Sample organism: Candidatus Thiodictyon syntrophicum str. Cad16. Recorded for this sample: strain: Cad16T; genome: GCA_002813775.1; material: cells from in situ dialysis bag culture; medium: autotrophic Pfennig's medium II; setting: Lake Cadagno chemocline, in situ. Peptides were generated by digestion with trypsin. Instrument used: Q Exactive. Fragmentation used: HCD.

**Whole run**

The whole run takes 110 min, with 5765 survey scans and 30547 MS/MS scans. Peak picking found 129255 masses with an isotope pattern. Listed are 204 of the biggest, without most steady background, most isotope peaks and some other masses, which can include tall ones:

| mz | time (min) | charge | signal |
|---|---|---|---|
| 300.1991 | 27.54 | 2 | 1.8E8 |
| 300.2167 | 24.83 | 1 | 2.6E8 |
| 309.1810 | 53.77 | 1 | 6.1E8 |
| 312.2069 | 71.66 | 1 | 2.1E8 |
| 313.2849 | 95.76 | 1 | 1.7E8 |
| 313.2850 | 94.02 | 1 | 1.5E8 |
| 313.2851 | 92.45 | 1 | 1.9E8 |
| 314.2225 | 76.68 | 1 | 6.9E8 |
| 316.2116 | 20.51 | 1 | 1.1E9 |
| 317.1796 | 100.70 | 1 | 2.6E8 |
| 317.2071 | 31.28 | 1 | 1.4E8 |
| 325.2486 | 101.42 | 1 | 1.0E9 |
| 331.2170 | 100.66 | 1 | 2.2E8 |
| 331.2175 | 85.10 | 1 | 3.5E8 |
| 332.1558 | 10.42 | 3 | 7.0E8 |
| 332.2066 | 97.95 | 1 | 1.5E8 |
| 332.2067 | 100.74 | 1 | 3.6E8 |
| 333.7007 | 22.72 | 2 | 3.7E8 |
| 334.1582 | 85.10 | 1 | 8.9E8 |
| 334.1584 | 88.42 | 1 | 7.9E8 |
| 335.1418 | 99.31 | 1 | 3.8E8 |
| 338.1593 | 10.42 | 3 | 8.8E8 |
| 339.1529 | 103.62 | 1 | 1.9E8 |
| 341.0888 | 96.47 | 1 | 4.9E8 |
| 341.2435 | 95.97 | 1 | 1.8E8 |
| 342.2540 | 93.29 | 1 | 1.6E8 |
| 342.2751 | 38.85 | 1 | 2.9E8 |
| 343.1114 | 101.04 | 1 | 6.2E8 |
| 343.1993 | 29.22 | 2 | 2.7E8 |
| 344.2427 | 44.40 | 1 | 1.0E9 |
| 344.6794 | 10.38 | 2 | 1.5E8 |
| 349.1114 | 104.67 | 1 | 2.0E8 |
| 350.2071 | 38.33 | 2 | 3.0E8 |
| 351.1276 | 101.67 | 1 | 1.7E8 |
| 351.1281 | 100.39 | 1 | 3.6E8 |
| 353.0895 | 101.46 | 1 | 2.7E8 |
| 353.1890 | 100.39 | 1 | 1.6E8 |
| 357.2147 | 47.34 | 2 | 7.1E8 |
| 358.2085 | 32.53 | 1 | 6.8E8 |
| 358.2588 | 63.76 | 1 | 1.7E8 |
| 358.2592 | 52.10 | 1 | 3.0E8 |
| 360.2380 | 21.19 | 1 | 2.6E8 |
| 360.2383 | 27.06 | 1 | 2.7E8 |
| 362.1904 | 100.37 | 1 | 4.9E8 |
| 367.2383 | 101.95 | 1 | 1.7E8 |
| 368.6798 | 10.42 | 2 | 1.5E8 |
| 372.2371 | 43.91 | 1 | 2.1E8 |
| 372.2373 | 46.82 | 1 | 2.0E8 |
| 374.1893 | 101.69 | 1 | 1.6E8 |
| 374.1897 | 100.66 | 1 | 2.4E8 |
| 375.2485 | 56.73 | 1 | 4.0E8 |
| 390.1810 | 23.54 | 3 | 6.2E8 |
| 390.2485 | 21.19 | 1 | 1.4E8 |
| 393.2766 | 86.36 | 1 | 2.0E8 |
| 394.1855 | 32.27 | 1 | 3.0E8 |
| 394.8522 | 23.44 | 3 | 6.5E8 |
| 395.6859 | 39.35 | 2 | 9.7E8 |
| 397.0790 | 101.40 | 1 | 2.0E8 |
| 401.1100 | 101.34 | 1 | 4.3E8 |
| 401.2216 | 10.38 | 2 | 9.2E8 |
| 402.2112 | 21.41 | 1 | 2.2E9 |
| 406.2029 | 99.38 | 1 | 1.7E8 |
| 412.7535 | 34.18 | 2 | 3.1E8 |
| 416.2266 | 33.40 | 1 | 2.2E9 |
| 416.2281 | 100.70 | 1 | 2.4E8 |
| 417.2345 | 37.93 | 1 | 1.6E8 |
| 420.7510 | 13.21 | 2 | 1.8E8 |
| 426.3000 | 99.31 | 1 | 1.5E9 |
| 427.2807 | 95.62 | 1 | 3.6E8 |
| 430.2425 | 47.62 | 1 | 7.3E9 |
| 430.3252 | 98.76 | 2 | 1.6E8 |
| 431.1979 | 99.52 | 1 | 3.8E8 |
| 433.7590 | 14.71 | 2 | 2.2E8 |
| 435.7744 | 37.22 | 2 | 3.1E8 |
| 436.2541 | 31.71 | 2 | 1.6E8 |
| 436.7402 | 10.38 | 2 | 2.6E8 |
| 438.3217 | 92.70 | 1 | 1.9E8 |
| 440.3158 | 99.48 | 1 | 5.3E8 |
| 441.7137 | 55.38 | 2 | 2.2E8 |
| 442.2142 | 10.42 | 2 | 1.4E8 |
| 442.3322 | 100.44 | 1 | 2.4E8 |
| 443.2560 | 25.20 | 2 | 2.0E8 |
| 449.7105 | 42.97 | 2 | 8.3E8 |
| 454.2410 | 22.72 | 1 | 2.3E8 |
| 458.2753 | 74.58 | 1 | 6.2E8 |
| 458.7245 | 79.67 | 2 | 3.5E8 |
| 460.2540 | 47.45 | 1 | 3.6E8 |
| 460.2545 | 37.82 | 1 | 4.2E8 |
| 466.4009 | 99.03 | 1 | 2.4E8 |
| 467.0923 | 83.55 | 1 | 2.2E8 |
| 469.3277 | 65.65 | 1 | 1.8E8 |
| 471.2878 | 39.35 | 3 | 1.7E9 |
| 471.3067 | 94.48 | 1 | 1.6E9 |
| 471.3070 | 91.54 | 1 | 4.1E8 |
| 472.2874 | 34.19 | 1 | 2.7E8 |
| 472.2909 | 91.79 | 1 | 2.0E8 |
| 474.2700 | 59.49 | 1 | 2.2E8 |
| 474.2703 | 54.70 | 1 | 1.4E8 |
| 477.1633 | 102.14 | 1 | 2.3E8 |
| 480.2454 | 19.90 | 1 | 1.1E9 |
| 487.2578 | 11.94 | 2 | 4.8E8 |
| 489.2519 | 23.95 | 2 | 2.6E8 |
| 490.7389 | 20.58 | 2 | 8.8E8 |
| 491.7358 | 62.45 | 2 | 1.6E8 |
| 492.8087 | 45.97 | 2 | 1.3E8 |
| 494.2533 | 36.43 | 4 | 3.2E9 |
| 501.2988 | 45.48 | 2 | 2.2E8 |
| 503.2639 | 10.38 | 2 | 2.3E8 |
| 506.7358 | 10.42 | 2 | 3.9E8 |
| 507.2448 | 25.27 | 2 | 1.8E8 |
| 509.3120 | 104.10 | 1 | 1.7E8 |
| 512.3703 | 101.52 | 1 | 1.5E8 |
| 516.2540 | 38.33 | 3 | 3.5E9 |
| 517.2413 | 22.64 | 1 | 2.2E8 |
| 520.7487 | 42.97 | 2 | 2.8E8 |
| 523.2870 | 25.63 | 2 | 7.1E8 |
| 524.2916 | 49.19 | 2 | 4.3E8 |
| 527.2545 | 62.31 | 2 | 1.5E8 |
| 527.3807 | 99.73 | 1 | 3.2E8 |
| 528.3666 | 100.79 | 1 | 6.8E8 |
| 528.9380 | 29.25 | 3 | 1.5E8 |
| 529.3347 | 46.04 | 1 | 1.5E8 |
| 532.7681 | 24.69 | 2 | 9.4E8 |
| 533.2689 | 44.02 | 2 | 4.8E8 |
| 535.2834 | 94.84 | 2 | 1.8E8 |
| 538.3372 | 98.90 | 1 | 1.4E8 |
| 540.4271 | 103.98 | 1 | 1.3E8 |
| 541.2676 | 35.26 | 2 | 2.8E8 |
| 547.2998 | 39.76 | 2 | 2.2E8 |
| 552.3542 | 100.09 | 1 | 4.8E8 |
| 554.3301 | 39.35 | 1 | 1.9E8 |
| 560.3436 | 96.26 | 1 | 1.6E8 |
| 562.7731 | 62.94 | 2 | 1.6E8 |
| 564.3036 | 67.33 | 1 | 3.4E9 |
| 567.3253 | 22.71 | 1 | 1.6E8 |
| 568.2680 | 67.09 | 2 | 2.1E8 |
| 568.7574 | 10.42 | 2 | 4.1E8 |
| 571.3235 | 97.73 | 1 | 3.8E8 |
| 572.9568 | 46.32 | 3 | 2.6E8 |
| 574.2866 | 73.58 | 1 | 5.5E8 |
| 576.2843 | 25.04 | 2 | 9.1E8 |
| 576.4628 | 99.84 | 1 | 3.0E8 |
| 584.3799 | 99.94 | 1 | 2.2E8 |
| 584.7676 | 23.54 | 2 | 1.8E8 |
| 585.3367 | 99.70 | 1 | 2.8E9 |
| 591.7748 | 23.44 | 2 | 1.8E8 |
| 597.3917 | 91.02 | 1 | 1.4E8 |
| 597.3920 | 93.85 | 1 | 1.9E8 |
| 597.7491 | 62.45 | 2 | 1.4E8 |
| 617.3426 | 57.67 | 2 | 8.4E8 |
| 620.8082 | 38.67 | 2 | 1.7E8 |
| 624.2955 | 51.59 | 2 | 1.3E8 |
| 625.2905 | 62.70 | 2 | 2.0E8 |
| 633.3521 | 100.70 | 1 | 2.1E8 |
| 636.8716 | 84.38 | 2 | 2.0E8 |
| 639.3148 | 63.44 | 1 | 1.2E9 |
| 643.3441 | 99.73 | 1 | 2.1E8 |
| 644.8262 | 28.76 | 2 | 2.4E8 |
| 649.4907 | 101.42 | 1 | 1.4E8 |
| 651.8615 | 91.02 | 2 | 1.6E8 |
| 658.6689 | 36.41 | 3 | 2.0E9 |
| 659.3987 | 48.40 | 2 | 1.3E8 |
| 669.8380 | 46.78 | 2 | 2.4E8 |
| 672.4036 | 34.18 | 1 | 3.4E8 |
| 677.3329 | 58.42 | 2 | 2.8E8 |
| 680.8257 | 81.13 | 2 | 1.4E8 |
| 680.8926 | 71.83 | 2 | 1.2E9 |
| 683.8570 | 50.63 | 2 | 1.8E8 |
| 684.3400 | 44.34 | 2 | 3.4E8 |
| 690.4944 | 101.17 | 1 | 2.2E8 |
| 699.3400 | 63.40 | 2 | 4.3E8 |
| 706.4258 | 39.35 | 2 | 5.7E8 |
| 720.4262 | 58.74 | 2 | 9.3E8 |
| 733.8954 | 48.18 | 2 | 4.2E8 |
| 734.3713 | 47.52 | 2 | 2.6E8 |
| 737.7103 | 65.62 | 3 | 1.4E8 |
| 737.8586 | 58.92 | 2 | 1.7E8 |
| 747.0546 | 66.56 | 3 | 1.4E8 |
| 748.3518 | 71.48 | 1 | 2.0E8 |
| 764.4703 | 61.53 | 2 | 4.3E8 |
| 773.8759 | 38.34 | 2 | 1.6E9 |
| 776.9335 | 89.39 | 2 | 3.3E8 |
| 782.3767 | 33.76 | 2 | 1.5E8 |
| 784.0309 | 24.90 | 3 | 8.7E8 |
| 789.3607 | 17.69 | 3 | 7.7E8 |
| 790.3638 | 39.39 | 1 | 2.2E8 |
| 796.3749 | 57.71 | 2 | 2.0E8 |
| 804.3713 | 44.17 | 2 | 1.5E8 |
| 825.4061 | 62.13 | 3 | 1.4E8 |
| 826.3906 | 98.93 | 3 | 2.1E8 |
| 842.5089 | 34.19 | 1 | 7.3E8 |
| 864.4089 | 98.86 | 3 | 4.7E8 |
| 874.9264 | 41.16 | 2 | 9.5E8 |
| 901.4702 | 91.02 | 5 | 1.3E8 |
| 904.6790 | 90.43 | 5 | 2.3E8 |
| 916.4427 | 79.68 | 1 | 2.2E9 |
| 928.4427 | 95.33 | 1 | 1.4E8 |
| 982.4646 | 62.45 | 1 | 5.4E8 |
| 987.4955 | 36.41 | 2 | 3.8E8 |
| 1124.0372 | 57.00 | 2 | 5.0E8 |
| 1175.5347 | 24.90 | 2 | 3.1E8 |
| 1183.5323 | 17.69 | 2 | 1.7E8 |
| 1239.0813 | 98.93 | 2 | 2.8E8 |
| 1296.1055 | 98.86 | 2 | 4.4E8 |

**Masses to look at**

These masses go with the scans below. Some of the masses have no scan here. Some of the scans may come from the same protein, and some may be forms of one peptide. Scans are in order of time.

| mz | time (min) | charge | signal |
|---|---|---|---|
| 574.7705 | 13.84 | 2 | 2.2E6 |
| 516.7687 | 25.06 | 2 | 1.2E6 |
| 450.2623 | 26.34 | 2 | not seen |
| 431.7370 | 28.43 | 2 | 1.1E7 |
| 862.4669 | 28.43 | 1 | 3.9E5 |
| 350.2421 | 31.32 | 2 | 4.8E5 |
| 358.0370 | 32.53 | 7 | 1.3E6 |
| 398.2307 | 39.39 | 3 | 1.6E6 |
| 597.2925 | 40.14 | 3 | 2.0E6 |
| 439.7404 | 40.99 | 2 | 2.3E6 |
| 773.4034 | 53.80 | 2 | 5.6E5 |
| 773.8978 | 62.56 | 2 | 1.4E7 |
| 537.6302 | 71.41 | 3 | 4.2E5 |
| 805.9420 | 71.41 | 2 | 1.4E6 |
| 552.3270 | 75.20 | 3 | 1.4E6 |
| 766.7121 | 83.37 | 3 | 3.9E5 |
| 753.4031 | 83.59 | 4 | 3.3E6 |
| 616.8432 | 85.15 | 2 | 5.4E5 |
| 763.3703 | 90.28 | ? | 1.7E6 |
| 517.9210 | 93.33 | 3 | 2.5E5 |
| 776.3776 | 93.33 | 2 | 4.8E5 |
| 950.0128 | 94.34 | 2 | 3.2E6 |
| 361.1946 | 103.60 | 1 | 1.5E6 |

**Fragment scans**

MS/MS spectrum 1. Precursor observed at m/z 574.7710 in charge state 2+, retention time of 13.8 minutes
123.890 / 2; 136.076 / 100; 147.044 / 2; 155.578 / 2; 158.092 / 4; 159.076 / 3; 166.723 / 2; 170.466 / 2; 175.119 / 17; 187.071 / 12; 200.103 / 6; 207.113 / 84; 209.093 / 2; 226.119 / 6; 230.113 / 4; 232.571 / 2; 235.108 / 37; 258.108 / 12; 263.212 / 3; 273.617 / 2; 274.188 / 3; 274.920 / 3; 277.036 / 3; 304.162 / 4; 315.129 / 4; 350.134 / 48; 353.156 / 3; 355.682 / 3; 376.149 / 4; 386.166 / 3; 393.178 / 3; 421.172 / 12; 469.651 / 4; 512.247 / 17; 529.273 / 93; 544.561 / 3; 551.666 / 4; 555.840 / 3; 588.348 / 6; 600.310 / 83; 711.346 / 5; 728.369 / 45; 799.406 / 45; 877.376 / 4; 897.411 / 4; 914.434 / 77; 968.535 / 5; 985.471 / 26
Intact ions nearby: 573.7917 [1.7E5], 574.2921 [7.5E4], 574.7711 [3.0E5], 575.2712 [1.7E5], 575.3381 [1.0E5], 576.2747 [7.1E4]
Potential peptides:
1) YADAQAPQER: high
Annotation: y1 (175.119) | y2 (304.162) | y4 (529.273) | y5 (600.310) | y6 (728.369) | y7 (799.406) | y8 (914.434) | y9 (985.471) | b2 (235.108) | b3 (350.134) | b4 (421.172) | y1-NH3 (158.092) | y4-NH3 (512.247) | y6-NH3 (711.346) | y6-H2O(2+) (355.682) | y8-NH3 (897.411) | a2 (207.113) | a4 (393.178) | int AD-CO (159.076) | int AD (187.071) | int AQ (200.103) | int PQ (226.119) | int QE-CO (230.113) | int QE (258.108) | int DAQ (315.129) | int ADAQ (386.166) | immonium Y (136.076)

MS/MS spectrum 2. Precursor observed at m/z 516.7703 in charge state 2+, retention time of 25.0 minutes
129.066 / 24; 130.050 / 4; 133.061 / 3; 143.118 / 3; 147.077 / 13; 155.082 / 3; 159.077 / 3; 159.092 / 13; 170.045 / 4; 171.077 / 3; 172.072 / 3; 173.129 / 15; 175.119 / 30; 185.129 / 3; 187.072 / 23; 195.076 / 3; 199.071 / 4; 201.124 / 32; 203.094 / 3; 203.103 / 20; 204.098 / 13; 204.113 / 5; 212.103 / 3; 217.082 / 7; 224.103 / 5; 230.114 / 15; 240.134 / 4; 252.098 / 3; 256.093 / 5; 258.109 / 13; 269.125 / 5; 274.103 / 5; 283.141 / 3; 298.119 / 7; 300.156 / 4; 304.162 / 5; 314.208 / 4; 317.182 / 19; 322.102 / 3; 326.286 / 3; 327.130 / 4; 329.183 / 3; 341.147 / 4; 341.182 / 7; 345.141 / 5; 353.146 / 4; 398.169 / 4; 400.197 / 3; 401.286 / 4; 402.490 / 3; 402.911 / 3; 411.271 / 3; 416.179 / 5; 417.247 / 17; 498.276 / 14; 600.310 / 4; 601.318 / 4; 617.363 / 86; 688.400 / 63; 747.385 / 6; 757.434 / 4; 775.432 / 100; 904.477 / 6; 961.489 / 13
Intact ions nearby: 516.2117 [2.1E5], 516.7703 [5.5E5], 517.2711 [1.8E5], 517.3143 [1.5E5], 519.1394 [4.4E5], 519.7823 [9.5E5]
Potential peptides:
1) AGESAVTLER: high
Annotation: y1 (175.119) | y2 (304.162) | y3 (417.247) | y5 (617.363) | y6 (688.400) | y7 (775.432) | y8 (904.477) | y9 (961.489) | b2 (129.066) | b3 (258.109) | b4 (345.141) | b5 (416.179) | b4-H2O (327.130) | b5-H2O (398.169) | a3 (230.114) | int SA (159.077) | int VT-CO (173.129) | int GE (187.072) | int ES-H2O (199.071) | int VT (201.124) | int ES (217.082) | int GES-H2O (256.093) | int GES (274.103) | int VTL (314.208)

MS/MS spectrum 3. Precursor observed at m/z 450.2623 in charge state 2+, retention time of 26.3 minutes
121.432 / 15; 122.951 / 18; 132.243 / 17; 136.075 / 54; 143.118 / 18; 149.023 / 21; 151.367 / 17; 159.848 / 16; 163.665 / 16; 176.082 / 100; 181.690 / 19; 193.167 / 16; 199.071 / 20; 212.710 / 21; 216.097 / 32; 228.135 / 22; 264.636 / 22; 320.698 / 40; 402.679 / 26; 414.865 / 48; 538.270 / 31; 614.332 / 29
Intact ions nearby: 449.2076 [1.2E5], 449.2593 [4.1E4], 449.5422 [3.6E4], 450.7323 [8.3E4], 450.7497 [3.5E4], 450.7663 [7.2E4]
Potential peptides: no confident match

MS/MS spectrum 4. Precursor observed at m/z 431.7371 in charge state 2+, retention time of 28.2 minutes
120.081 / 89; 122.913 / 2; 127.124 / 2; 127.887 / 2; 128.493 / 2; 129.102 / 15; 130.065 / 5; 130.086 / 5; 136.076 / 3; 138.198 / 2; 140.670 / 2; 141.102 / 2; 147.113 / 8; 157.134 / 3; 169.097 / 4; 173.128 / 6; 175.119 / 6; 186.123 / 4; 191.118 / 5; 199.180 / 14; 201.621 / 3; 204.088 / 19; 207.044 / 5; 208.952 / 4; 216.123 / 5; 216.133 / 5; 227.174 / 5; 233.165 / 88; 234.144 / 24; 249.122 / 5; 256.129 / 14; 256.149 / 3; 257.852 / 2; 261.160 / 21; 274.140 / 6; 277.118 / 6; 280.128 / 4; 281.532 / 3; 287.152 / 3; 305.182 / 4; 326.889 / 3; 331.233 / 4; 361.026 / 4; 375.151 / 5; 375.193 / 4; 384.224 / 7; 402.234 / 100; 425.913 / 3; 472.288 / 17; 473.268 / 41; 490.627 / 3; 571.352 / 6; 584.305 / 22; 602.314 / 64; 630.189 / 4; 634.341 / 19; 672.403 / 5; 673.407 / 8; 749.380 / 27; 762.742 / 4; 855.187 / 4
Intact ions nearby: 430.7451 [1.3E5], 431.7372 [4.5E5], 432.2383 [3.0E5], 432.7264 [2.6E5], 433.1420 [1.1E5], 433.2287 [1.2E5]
Potential peptides:
1) LFEAPASK: high
Annotation: y1 (147.113) | y2 (234.144) | y3 (305.182) | y4 (402.234) | y4(2+) (201.621) | y5 (473.268) | y6 (602.314) | y7 (749.380) | y7(2+) (375.193) | b2 (261.160) | y1-H2O (129.102) | y1-NH3 (130.086) | y2-H2O (216.133) | y4-H2O (384.224) | y6-H2O (584.305) | a2 (233.165) | int AP-CO (141.102) | int AP (169.097) | int FE-CO (249.122) | int PAS (256.129) | int FE (277.118) | immonium F (120.081)

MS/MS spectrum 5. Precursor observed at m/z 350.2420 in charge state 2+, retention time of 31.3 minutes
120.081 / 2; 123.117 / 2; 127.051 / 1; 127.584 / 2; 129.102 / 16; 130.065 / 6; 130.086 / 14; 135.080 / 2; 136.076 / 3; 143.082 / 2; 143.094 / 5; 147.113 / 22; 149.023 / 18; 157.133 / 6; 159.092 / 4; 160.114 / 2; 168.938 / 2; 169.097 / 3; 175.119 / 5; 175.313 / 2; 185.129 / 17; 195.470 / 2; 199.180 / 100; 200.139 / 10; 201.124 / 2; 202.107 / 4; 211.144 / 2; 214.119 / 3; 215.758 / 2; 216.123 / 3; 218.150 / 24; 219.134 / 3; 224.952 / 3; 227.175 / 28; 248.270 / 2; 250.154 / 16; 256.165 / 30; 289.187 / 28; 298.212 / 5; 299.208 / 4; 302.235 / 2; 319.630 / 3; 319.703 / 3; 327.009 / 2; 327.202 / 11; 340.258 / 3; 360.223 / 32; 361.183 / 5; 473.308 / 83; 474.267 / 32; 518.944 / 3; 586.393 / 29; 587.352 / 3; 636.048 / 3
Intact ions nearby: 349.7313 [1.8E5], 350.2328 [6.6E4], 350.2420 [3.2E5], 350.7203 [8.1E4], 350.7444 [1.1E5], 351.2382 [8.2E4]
Potential peptides:
1) LLLAAAK: high
Annotation: y1 (147.113) | y2 (218.150) | y3 (289.187) | y4 (360.223) | y5 (473.308) | y6 (586.393) | b2 (227.175) | b3 (340.258) | y1-H2O (129.102) | y1-NH3 (130.086) | y2-H2O (200.139) | y2-NH3 (201.124) | a2 (199.180) | int AA (143.082) | int LA-CO (157.133) | int LA (185.129) | int AAA (214.119) | int LAA (256.165) | int LLA (298.212) | int LAAA (327.202)

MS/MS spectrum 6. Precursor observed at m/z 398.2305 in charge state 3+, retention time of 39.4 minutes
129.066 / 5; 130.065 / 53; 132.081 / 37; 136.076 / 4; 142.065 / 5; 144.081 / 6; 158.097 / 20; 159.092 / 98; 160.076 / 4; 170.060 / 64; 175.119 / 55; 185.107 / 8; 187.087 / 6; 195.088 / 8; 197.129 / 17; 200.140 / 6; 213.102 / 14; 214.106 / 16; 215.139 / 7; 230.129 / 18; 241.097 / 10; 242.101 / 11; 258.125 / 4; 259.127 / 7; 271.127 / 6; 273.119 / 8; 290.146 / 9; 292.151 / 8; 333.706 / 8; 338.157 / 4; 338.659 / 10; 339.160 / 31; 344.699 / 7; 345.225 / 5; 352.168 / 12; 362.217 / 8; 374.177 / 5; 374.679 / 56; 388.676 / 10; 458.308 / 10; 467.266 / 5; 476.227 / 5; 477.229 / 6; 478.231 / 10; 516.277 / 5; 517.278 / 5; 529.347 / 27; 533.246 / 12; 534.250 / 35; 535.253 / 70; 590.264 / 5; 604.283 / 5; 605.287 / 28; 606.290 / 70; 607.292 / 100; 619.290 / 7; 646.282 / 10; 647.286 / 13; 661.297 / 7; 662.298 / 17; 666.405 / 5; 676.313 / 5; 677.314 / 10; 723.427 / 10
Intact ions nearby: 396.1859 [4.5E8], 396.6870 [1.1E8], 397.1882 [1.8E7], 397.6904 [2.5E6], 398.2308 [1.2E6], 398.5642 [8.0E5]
Potential peptides:
1) ELNIGHAIVAR: fairly high
Annotation: y1 (175.119) | y3 (345.225) | y4 (458.308) | y5 (529.347) | y6 (666.405) | y6(2+) (333.706) | y7 (723.427) | y7(2+) (362.217) | y9-NH3(2+) (467.266) | a2 (215.139)

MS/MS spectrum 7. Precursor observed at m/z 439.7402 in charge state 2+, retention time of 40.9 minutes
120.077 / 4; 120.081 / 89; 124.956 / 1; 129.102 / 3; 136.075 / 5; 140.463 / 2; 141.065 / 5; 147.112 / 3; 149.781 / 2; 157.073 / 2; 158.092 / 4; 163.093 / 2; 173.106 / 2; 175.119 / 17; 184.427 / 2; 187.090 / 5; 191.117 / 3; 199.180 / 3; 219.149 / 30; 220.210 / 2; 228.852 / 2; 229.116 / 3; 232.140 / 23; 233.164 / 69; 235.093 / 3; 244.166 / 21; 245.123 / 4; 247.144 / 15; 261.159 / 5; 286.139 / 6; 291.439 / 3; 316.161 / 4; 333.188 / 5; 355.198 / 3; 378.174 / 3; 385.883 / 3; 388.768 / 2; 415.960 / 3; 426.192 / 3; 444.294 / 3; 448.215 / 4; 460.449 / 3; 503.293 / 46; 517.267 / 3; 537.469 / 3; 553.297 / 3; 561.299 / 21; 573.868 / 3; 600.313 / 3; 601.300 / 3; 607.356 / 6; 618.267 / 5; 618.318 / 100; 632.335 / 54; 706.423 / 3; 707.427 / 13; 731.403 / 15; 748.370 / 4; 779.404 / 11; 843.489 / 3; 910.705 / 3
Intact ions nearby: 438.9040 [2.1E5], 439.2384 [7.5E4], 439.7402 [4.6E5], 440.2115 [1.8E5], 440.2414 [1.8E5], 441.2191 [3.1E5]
Potential peptides:
1) VFALTDGR: medium
2) VFALDTGR: very low
Two adjacent residues could be the other way round.
Annotation, assuming the first: y1 (175.119) | y2 (232.140) | y4 (448.215) | y5 (561.299) | y6 (632.335) | y7 (779.404) | b2 (247.144) | y1-NH3 (158.092) | a2 (219.149) | immonium F (120.081)

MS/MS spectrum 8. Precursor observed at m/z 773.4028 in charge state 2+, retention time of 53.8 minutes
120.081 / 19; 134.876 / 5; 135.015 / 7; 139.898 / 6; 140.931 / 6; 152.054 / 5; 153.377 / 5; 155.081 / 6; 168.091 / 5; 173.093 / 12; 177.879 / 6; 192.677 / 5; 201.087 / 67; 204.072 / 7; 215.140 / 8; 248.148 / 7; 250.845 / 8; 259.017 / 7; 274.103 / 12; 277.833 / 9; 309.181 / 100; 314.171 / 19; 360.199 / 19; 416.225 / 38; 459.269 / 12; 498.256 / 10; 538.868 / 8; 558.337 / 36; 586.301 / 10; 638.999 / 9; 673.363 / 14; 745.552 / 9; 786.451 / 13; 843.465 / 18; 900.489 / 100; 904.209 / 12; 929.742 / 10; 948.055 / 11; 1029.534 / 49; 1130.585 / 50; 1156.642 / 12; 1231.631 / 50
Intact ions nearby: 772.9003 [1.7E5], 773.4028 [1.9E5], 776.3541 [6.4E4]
Potential peptides:
1) AELTTEGGLDVVGQR via the M+1 peak: high
Annotation: y3 (360.199) | y4 (459.269) | y5 (558.337) | y6 (673.363) | y7 (786.451) | y8 (843.465) | y9 (900.489) | y10 (1029.534) | y11 (1130.585) | y12 (1231.631) | b2 (201.087) | b3 (314.171) | b5-H2O (498.256) | a2 (173.093) | int LT (215.140)

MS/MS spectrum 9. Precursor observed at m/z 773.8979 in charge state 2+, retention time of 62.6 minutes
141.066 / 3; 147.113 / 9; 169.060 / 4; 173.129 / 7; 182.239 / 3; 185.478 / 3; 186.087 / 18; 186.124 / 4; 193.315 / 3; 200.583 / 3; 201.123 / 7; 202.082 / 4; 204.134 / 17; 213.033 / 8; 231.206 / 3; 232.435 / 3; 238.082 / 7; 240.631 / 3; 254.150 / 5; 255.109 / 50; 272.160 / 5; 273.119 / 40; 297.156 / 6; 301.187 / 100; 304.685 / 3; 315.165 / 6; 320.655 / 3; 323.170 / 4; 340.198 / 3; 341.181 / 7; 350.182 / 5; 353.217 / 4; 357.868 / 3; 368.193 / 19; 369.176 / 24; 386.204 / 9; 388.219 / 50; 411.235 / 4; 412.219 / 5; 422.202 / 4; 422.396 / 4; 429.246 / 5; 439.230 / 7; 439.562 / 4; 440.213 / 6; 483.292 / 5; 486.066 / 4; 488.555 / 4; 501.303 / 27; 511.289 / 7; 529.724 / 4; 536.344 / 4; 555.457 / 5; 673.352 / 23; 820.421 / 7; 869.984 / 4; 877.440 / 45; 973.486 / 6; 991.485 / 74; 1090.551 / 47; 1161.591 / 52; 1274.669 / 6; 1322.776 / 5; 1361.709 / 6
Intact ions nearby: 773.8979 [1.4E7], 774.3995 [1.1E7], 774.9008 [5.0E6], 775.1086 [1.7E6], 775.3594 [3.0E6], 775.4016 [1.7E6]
Potential peptides:
1) ANSLAVNGFGDLSPGK: high
Annotation: y1 (147.113) | y2 (204.134) | y3 (301.187) | y4 (388.219) | y5 (501.303) | y7 (673.352) | y8 (820.421) | y9 (877.440) | y10 (991.485) | y11 (1090.551) | y12 (1161.591) | y13 (1274.669) | y14 (1361.709) | b2 (186.087) | b3 (273.119) | b4 (386.204) | y2-H2O (186.124) | y5-H2O (483.292) | b2-NH3 (169.060) | b3-H2O (255.109) | b4-H2O (368.193) | b4-NH3 (369.176) | b5-NH3 (440.213) | int SL-CO (173.129) | int SL (201.123) | int NS (202.082) | int SLA-H2O (254.150) | int SLA (272.160) | int NSL-H2O (297.156) | int NSL (315.165)

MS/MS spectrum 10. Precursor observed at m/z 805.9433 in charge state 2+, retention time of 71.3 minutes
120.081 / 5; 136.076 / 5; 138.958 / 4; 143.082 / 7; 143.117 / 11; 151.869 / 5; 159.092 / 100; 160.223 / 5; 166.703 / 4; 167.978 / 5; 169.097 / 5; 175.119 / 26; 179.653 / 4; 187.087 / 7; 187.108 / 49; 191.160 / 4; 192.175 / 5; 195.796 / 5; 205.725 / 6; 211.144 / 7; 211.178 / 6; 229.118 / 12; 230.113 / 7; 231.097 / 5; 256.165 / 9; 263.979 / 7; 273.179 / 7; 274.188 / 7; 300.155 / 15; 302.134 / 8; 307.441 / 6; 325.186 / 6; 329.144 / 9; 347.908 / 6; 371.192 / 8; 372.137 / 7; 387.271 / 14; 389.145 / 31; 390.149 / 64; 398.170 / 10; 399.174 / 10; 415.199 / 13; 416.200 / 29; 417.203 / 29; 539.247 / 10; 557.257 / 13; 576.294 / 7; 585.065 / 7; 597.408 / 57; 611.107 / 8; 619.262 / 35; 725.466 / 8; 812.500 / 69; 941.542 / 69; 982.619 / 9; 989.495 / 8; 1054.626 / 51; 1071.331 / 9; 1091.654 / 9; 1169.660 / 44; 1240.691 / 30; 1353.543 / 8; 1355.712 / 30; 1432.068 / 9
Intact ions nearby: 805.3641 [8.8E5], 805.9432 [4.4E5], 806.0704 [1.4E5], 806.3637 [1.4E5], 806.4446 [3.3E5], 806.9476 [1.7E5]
Potential peptides:
1) AALDADLESQPILVR: high
Annotation: y1 (175.119) | y2 (274.188) | y3 (387.271) | y5 (597.408) | y6 (725.466) | y7 (812.500) | y8 (941.542) | y9 (1054.626) | y10 (1169.660) | y11 (1240.691) | y12 (1355.712) | b2 (143.082) | b3 (256.165) | b4 (371.192) | b6 (557.257) | b6-H2O (539.247) | int PI (211.144) | int LD (229.118) | int ALD (300.155)

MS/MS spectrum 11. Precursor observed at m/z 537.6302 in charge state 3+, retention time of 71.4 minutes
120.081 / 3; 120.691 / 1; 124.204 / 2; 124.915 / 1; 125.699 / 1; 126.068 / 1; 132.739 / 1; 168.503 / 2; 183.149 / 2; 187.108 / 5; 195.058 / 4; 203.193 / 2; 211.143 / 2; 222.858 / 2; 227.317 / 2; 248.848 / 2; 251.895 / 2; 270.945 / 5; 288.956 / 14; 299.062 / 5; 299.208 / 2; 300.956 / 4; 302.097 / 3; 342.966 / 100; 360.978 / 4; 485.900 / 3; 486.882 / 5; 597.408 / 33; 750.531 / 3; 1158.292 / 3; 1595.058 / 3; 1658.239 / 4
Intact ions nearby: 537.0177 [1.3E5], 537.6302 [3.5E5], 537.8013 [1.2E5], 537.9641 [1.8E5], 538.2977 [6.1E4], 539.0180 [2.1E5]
Potential peptides:
1) AALDADLESQPILVR: low
Annotation: y5 (597.408) | y5(2+) (299.208)

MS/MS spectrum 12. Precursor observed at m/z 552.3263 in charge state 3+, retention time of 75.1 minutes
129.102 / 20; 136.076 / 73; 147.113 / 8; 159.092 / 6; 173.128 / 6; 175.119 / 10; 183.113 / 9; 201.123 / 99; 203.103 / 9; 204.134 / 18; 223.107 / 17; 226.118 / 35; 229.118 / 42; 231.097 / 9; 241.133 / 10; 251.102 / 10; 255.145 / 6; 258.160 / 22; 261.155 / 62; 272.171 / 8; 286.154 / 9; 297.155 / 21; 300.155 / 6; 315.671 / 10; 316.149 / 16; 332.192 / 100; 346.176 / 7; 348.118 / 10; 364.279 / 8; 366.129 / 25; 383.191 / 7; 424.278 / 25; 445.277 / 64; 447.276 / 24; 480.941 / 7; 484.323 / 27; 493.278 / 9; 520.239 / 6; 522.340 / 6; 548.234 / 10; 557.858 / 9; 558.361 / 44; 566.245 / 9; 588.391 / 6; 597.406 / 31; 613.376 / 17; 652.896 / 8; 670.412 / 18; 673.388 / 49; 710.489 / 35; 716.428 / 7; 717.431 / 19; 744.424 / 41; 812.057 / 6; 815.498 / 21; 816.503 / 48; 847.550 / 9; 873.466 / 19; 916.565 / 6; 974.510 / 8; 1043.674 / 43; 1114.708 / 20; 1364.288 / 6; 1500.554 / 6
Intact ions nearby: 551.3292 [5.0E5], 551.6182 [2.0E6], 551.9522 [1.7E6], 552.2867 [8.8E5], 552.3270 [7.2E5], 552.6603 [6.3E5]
Potential peptides:
1) DLSPQAPVHLLVIPR: high
Annotation: y1 (175.119) | y2 (272.171) | y4 (484.323) | y5 (597.406) | y6 (710.489) | y7 (847.550) | y7(2+) (424.278) | y9 (1043.674) | y9(2+) (522.340) | y10 (1114.708) | y10(2+) (557.858) | y12(2+) (670.412) | y12(3+) (447.276) | b2 (229.118) | b3 (316.149) | y2-NH3 (255.145) | y11-NH3(2+) (613.376) | a2 (201.123) | int PQA (297.155) | int PQAPV (493.278)
Likely interfering peptide: YSDLSLTEADLIAGGK/3 at m/z 551.61, with y1 (147.113) | y2 (204.134) | b2 (251.102) | y3 (261.155) | y4 (332.192) | b3 (366.129) | y5 (445.277) | y6 (558.361) | b5 (566.245) | y7 (673.388) | y8 (744.424) | y9 (873.466) | y10 (974.510)

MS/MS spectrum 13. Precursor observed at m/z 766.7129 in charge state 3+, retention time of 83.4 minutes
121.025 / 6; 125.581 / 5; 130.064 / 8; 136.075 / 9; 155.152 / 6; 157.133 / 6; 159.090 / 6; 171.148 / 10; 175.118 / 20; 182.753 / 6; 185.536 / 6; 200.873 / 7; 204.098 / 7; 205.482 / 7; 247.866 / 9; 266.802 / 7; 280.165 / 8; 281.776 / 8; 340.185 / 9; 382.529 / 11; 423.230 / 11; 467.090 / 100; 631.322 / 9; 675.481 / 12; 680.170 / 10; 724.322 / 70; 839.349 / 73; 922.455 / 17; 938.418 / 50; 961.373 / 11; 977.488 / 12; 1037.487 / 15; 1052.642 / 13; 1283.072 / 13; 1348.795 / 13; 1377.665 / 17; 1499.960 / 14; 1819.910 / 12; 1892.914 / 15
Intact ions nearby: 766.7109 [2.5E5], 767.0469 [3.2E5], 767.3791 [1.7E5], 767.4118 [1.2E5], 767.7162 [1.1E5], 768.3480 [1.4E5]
Potential peptides:
1) DSPSLVSHVPELVVDGYEEAR: fairly high
Annotation: y1 (175.118) | y6 (724.322) | y7 (839.349) | y8 (938.418) | y9 (1037.487) | b9 (922.455) | b12(2+) (631.322) | int PEL (340.185) | int VSHV (423.230) | immonium Y (136.075)

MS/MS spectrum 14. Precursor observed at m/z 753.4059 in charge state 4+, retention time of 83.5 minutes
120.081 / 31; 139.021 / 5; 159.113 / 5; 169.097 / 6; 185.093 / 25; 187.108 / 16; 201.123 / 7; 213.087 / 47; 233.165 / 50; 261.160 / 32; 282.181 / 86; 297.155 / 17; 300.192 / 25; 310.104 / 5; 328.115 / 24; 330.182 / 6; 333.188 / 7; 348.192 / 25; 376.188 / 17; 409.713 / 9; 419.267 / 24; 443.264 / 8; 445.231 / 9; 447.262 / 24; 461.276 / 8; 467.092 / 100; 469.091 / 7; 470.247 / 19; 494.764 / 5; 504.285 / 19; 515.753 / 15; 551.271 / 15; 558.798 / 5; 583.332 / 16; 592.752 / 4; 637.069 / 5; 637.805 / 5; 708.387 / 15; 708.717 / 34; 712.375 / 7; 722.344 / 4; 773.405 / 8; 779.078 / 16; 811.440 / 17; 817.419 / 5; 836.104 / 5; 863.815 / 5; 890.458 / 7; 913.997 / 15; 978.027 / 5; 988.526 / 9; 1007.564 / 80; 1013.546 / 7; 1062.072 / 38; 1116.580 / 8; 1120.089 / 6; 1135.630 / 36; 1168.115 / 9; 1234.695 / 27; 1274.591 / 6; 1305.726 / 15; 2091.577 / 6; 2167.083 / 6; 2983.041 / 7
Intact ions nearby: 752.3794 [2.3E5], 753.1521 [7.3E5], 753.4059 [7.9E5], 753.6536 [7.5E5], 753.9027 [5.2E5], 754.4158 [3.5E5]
Potential peptides:
1) VSLFIDPDPAQLEAAHAVGAPVVEIHTGR via the M+1 peak: fairly high
Annotation: y3 (333.188) | y4 (470.247) | y5 (583.332) | y6 (712.375) | y7 (811.440) | y9 (1007.564) | y9(2+) (504.285) | y11 (1135.630) | y12 (1234.695) | y13 (1305.726) | y18(2+) (913.997) | y19(2+) (978.027) | y20(2+) (1013.546) | y21(2+) (1062.072) | y21(3+) (708.387) | y23(2+) (1168.115) | y23(3+) (779.078) | y24(3+) (817.419) | b2 (187.108) | b3 (300.192) | b4 (447.262) | b2-H2O (169.097) | b3-H2O (282.181) | a2 (159.113) | a4 (419.267) | int DP-CO (185.093) | int SL (201.123) | int DP (213.087) | int LF-CO (233.165) | int LF (261.160) | int PAQ (297.155) | int DPD (328.115) | int SLF-H2O (330.182) | int SLF (348.192) | int FID (376.188) | int SLFI (461.276) | immonium F (120.081) | y21(3+)+i (708.717)

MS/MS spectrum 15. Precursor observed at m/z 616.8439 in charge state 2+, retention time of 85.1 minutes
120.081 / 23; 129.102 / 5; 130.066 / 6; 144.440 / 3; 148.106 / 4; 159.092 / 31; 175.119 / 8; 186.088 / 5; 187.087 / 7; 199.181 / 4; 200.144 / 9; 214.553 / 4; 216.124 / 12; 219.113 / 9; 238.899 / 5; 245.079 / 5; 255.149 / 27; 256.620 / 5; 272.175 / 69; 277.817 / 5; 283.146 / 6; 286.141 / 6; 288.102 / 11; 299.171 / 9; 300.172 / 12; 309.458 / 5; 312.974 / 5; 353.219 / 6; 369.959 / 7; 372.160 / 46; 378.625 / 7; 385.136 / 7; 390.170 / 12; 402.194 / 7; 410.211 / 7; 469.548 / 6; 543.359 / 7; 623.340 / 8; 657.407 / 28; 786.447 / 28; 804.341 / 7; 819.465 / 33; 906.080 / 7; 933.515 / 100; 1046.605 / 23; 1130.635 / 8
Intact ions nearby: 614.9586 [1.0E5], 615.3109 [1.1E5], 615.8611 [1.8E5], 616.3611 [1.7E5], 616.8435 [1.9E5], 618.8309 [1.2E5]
Potential peptides:
1) WLFENAALLR: high
Annotation: y1 (175.119) | y5 (543.359) | y6 (657.407) | y7 (786.447) | y8 (933.515) | y9 (1046.605) | b2 (300.172) | a2 (272.175) | int NA (186.088) | immonium F (120.081) | immonium W (159.092)

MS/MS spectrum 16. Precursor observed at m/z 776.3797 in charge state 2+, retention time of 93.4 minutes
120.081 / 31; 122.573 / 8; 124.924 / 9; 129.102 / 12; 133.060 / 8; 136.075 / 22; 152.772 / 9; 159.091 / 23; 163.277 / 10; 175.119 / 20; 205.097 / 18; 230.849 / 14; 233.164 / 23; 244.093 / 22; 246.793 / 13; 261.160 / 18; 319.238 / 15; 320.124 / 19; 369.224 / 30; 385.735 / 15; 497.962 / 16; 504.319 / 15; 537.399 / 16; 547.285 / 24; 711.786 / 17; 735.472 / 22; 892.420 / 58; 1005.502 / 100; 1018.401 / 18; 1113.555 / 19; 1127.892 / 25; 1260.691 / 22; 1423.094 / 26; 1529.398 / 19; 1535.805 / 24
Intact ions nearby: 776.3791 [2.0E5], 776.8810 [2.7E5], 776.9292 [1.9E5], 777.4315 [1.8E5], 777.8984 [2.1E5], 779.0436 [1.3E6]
Potential peptides:
1) GFDQVLDMVETAAR: fairly high
Annotation: y1 (175.119) | y5 (547.285) | y8 (892.420) | y9 (1005.502) | b2 (205.097) | b3 (320.124) | immonium F (120.081)

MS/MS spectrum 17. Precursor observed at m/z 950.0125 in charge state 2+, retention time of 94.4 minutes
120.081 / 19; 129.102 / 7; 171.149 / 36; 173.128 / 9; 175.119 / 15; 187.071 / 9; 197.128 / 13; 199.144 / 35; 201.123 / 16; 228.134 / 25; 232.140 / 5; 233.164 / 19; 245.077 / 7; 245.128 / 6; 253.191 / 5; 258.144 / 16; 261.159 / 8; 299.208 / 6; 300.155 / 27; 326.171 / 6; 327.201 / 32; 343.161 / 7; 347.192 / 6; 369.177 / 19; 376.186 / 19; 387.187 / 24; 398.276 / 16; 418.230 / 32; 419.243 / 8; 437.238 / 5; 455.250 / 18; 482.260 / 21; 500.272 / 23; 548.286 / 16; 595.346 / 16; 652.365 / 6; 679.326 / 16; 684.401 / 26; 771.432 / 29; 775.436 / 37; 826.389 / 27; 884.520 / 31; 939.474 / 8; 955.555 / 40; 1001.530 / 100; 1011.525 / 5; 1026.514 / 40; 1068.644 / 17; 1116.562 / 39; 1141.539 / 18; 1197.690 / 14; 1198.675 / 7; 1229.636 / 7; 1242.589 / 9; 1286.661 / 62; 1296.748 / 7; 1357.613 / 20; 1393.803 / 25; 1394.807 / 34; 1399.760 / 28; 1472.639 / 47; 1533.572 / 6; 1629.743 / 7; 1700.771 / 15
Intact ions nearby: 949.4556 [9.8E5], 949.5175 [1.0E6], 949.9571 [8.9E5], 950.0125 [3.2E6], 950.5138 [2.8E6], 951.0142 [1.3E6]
Potential peptides:
1) SLGELLGLDPEPFIAAEK: high
Annotation: y3 (347.192) | y4 (418.230) | y7 (775.436) | y9 (1001.530) | y10 (1116.562) | y11 (1229.636) | y12 (1286.661) | b2 (201.123) | b3 (258.144) | b4 (387.187) | b5 (500.272) | y1-H2O (129.102) | b4-H2O (369.177) | b5-H2O (482.260) | b6-H2O (595.346) | b7-H2O (652.365) | a2 (173.128) | int LGE (300.155) | int LDP (326.171) | immonium F (120.081)

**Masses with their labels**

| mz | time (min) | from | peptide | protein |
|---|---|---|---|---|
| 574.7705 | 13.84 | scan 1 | YADAQAPQER | pdxJ |
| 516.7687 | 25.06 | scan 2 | AGESAVTLER | Chlorophyllide reductase subunit Z (A0A2K8UIL4) |
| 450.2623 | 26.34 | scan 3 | not assigned | - |
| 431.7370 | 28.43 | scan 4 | LFEAPASK | Aquaporin Z (A0A2K8UE97) |
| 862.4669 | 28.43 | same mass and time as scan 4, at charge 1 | LFEAPASK | Aquaporin Z (A0A2K8UE97) |
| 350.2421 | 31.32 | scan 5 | LLLAAAK | Histidine triad nucleotide-binding protein (A0A2K8U9G5) |
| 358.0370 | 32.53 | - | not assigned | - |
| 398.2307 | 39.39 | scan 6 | ELNIGHAIVAR | pdxJ |
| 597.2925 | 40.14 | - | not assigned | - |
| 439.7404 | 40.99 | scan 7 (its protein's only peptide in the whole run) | VFALTDGR (uncertain) | DUF3298 domain-containing protein (A0A2K8UCX7), if the peptide is right (rests on one peptide) |
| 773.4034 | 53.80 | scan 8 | AELTTEGGLDVVGQR via the M+1 peak | pdxJ |
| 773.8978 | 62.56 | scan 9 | ANSLAVNGFGDLSPGK | Aquaporin Z (A0A2K8UE97) |
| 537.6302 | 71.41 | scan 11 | AALDADLESQPILVR (uncertain) | Chlorophyllide reductase subunit Z (A0A2K8UIL4), if the peptide is right |
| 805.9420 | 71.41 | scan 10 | AALDADLESQPILVR | Chlorophyllide reductase subunit Z (A0A2K8UIL4) |
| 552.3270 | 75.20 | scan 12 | DLSPQAPVHLLVIPR | Histidine triad nucleotide-binding protein (A0A2K8U9G5) |
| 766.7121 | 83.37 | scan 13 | DSPSLVSHVPELVVDGYEEAR | DUF29 domain-containing protein (A0A2K8UBQ4) |
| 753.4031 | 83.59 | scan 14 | VSLFIDPDPAQLEAAHAVGAPVVEIHTGR via the M+1 peak | pdxJ |
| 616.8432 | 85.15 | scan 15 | WLFENAALLR | DUF29 domain-containing protein (A0A2K8UBQ4) |
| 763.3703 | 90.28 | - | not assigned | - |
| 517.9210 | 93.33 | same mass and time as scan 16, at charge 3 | GFDQVLDMVETAAR | protein-tyrosine-phosphatase (A0A2K8U6E6) |
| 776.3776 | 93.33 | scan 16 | GFDQVLDMVETAAR | protein-tyrosine-phosphatase (A0A2K8U6E6) |
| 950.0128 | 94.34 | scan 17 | SLGELLGLDPEPFIAAEK | Chlorophyllide reductase subunit Z (A0A2K8UIL4) |
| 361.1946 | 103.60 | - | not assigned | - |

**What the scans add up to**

- Scans 1, 6, 8 and 14: 4 peptides of Pyridoxine 5'-phosphate synthase (pdxJ, A0A2K8UDV5, Candidatus Thiodictyon). These scans cover residues 104-118, 135-173 and 216-226 of its 251 residues.
- Scans 2, 10 and 17: 3 peptides of Chlorophyllide reductase subunit Z (THSYN_31105, A0A2K8UIL4, Candidatus Thiodictyon). These scans cover residues 248-265, 432-446 and 464-473 of its 487 residues. Scan 11 may belong here too.
- Scans 4 and 9: 2 peptides of Aquaporin Z (THSYN_24310, A0A2K8UE97, Candidatus Thiodictyon). These scans cover residues 119-134 and 235-242 of its 242 residues.
- Scans 5 and 12: 2 peptides of Histidine triad nucleotide-binding protein (THSYN_15630, A0A2K8U9G5, Candidatus Thiodictyon). These scans cover residues 30-44 and 64-70 of its 114 residues.
- Scans 13 and 15: 2 peptides of DUF29 domain-containing protein (THSYN_19845, A0A2K8UBQ4, Candidatus Thiodictyon). These scans cover residues 21-30 and 99-119 of its 159 residues.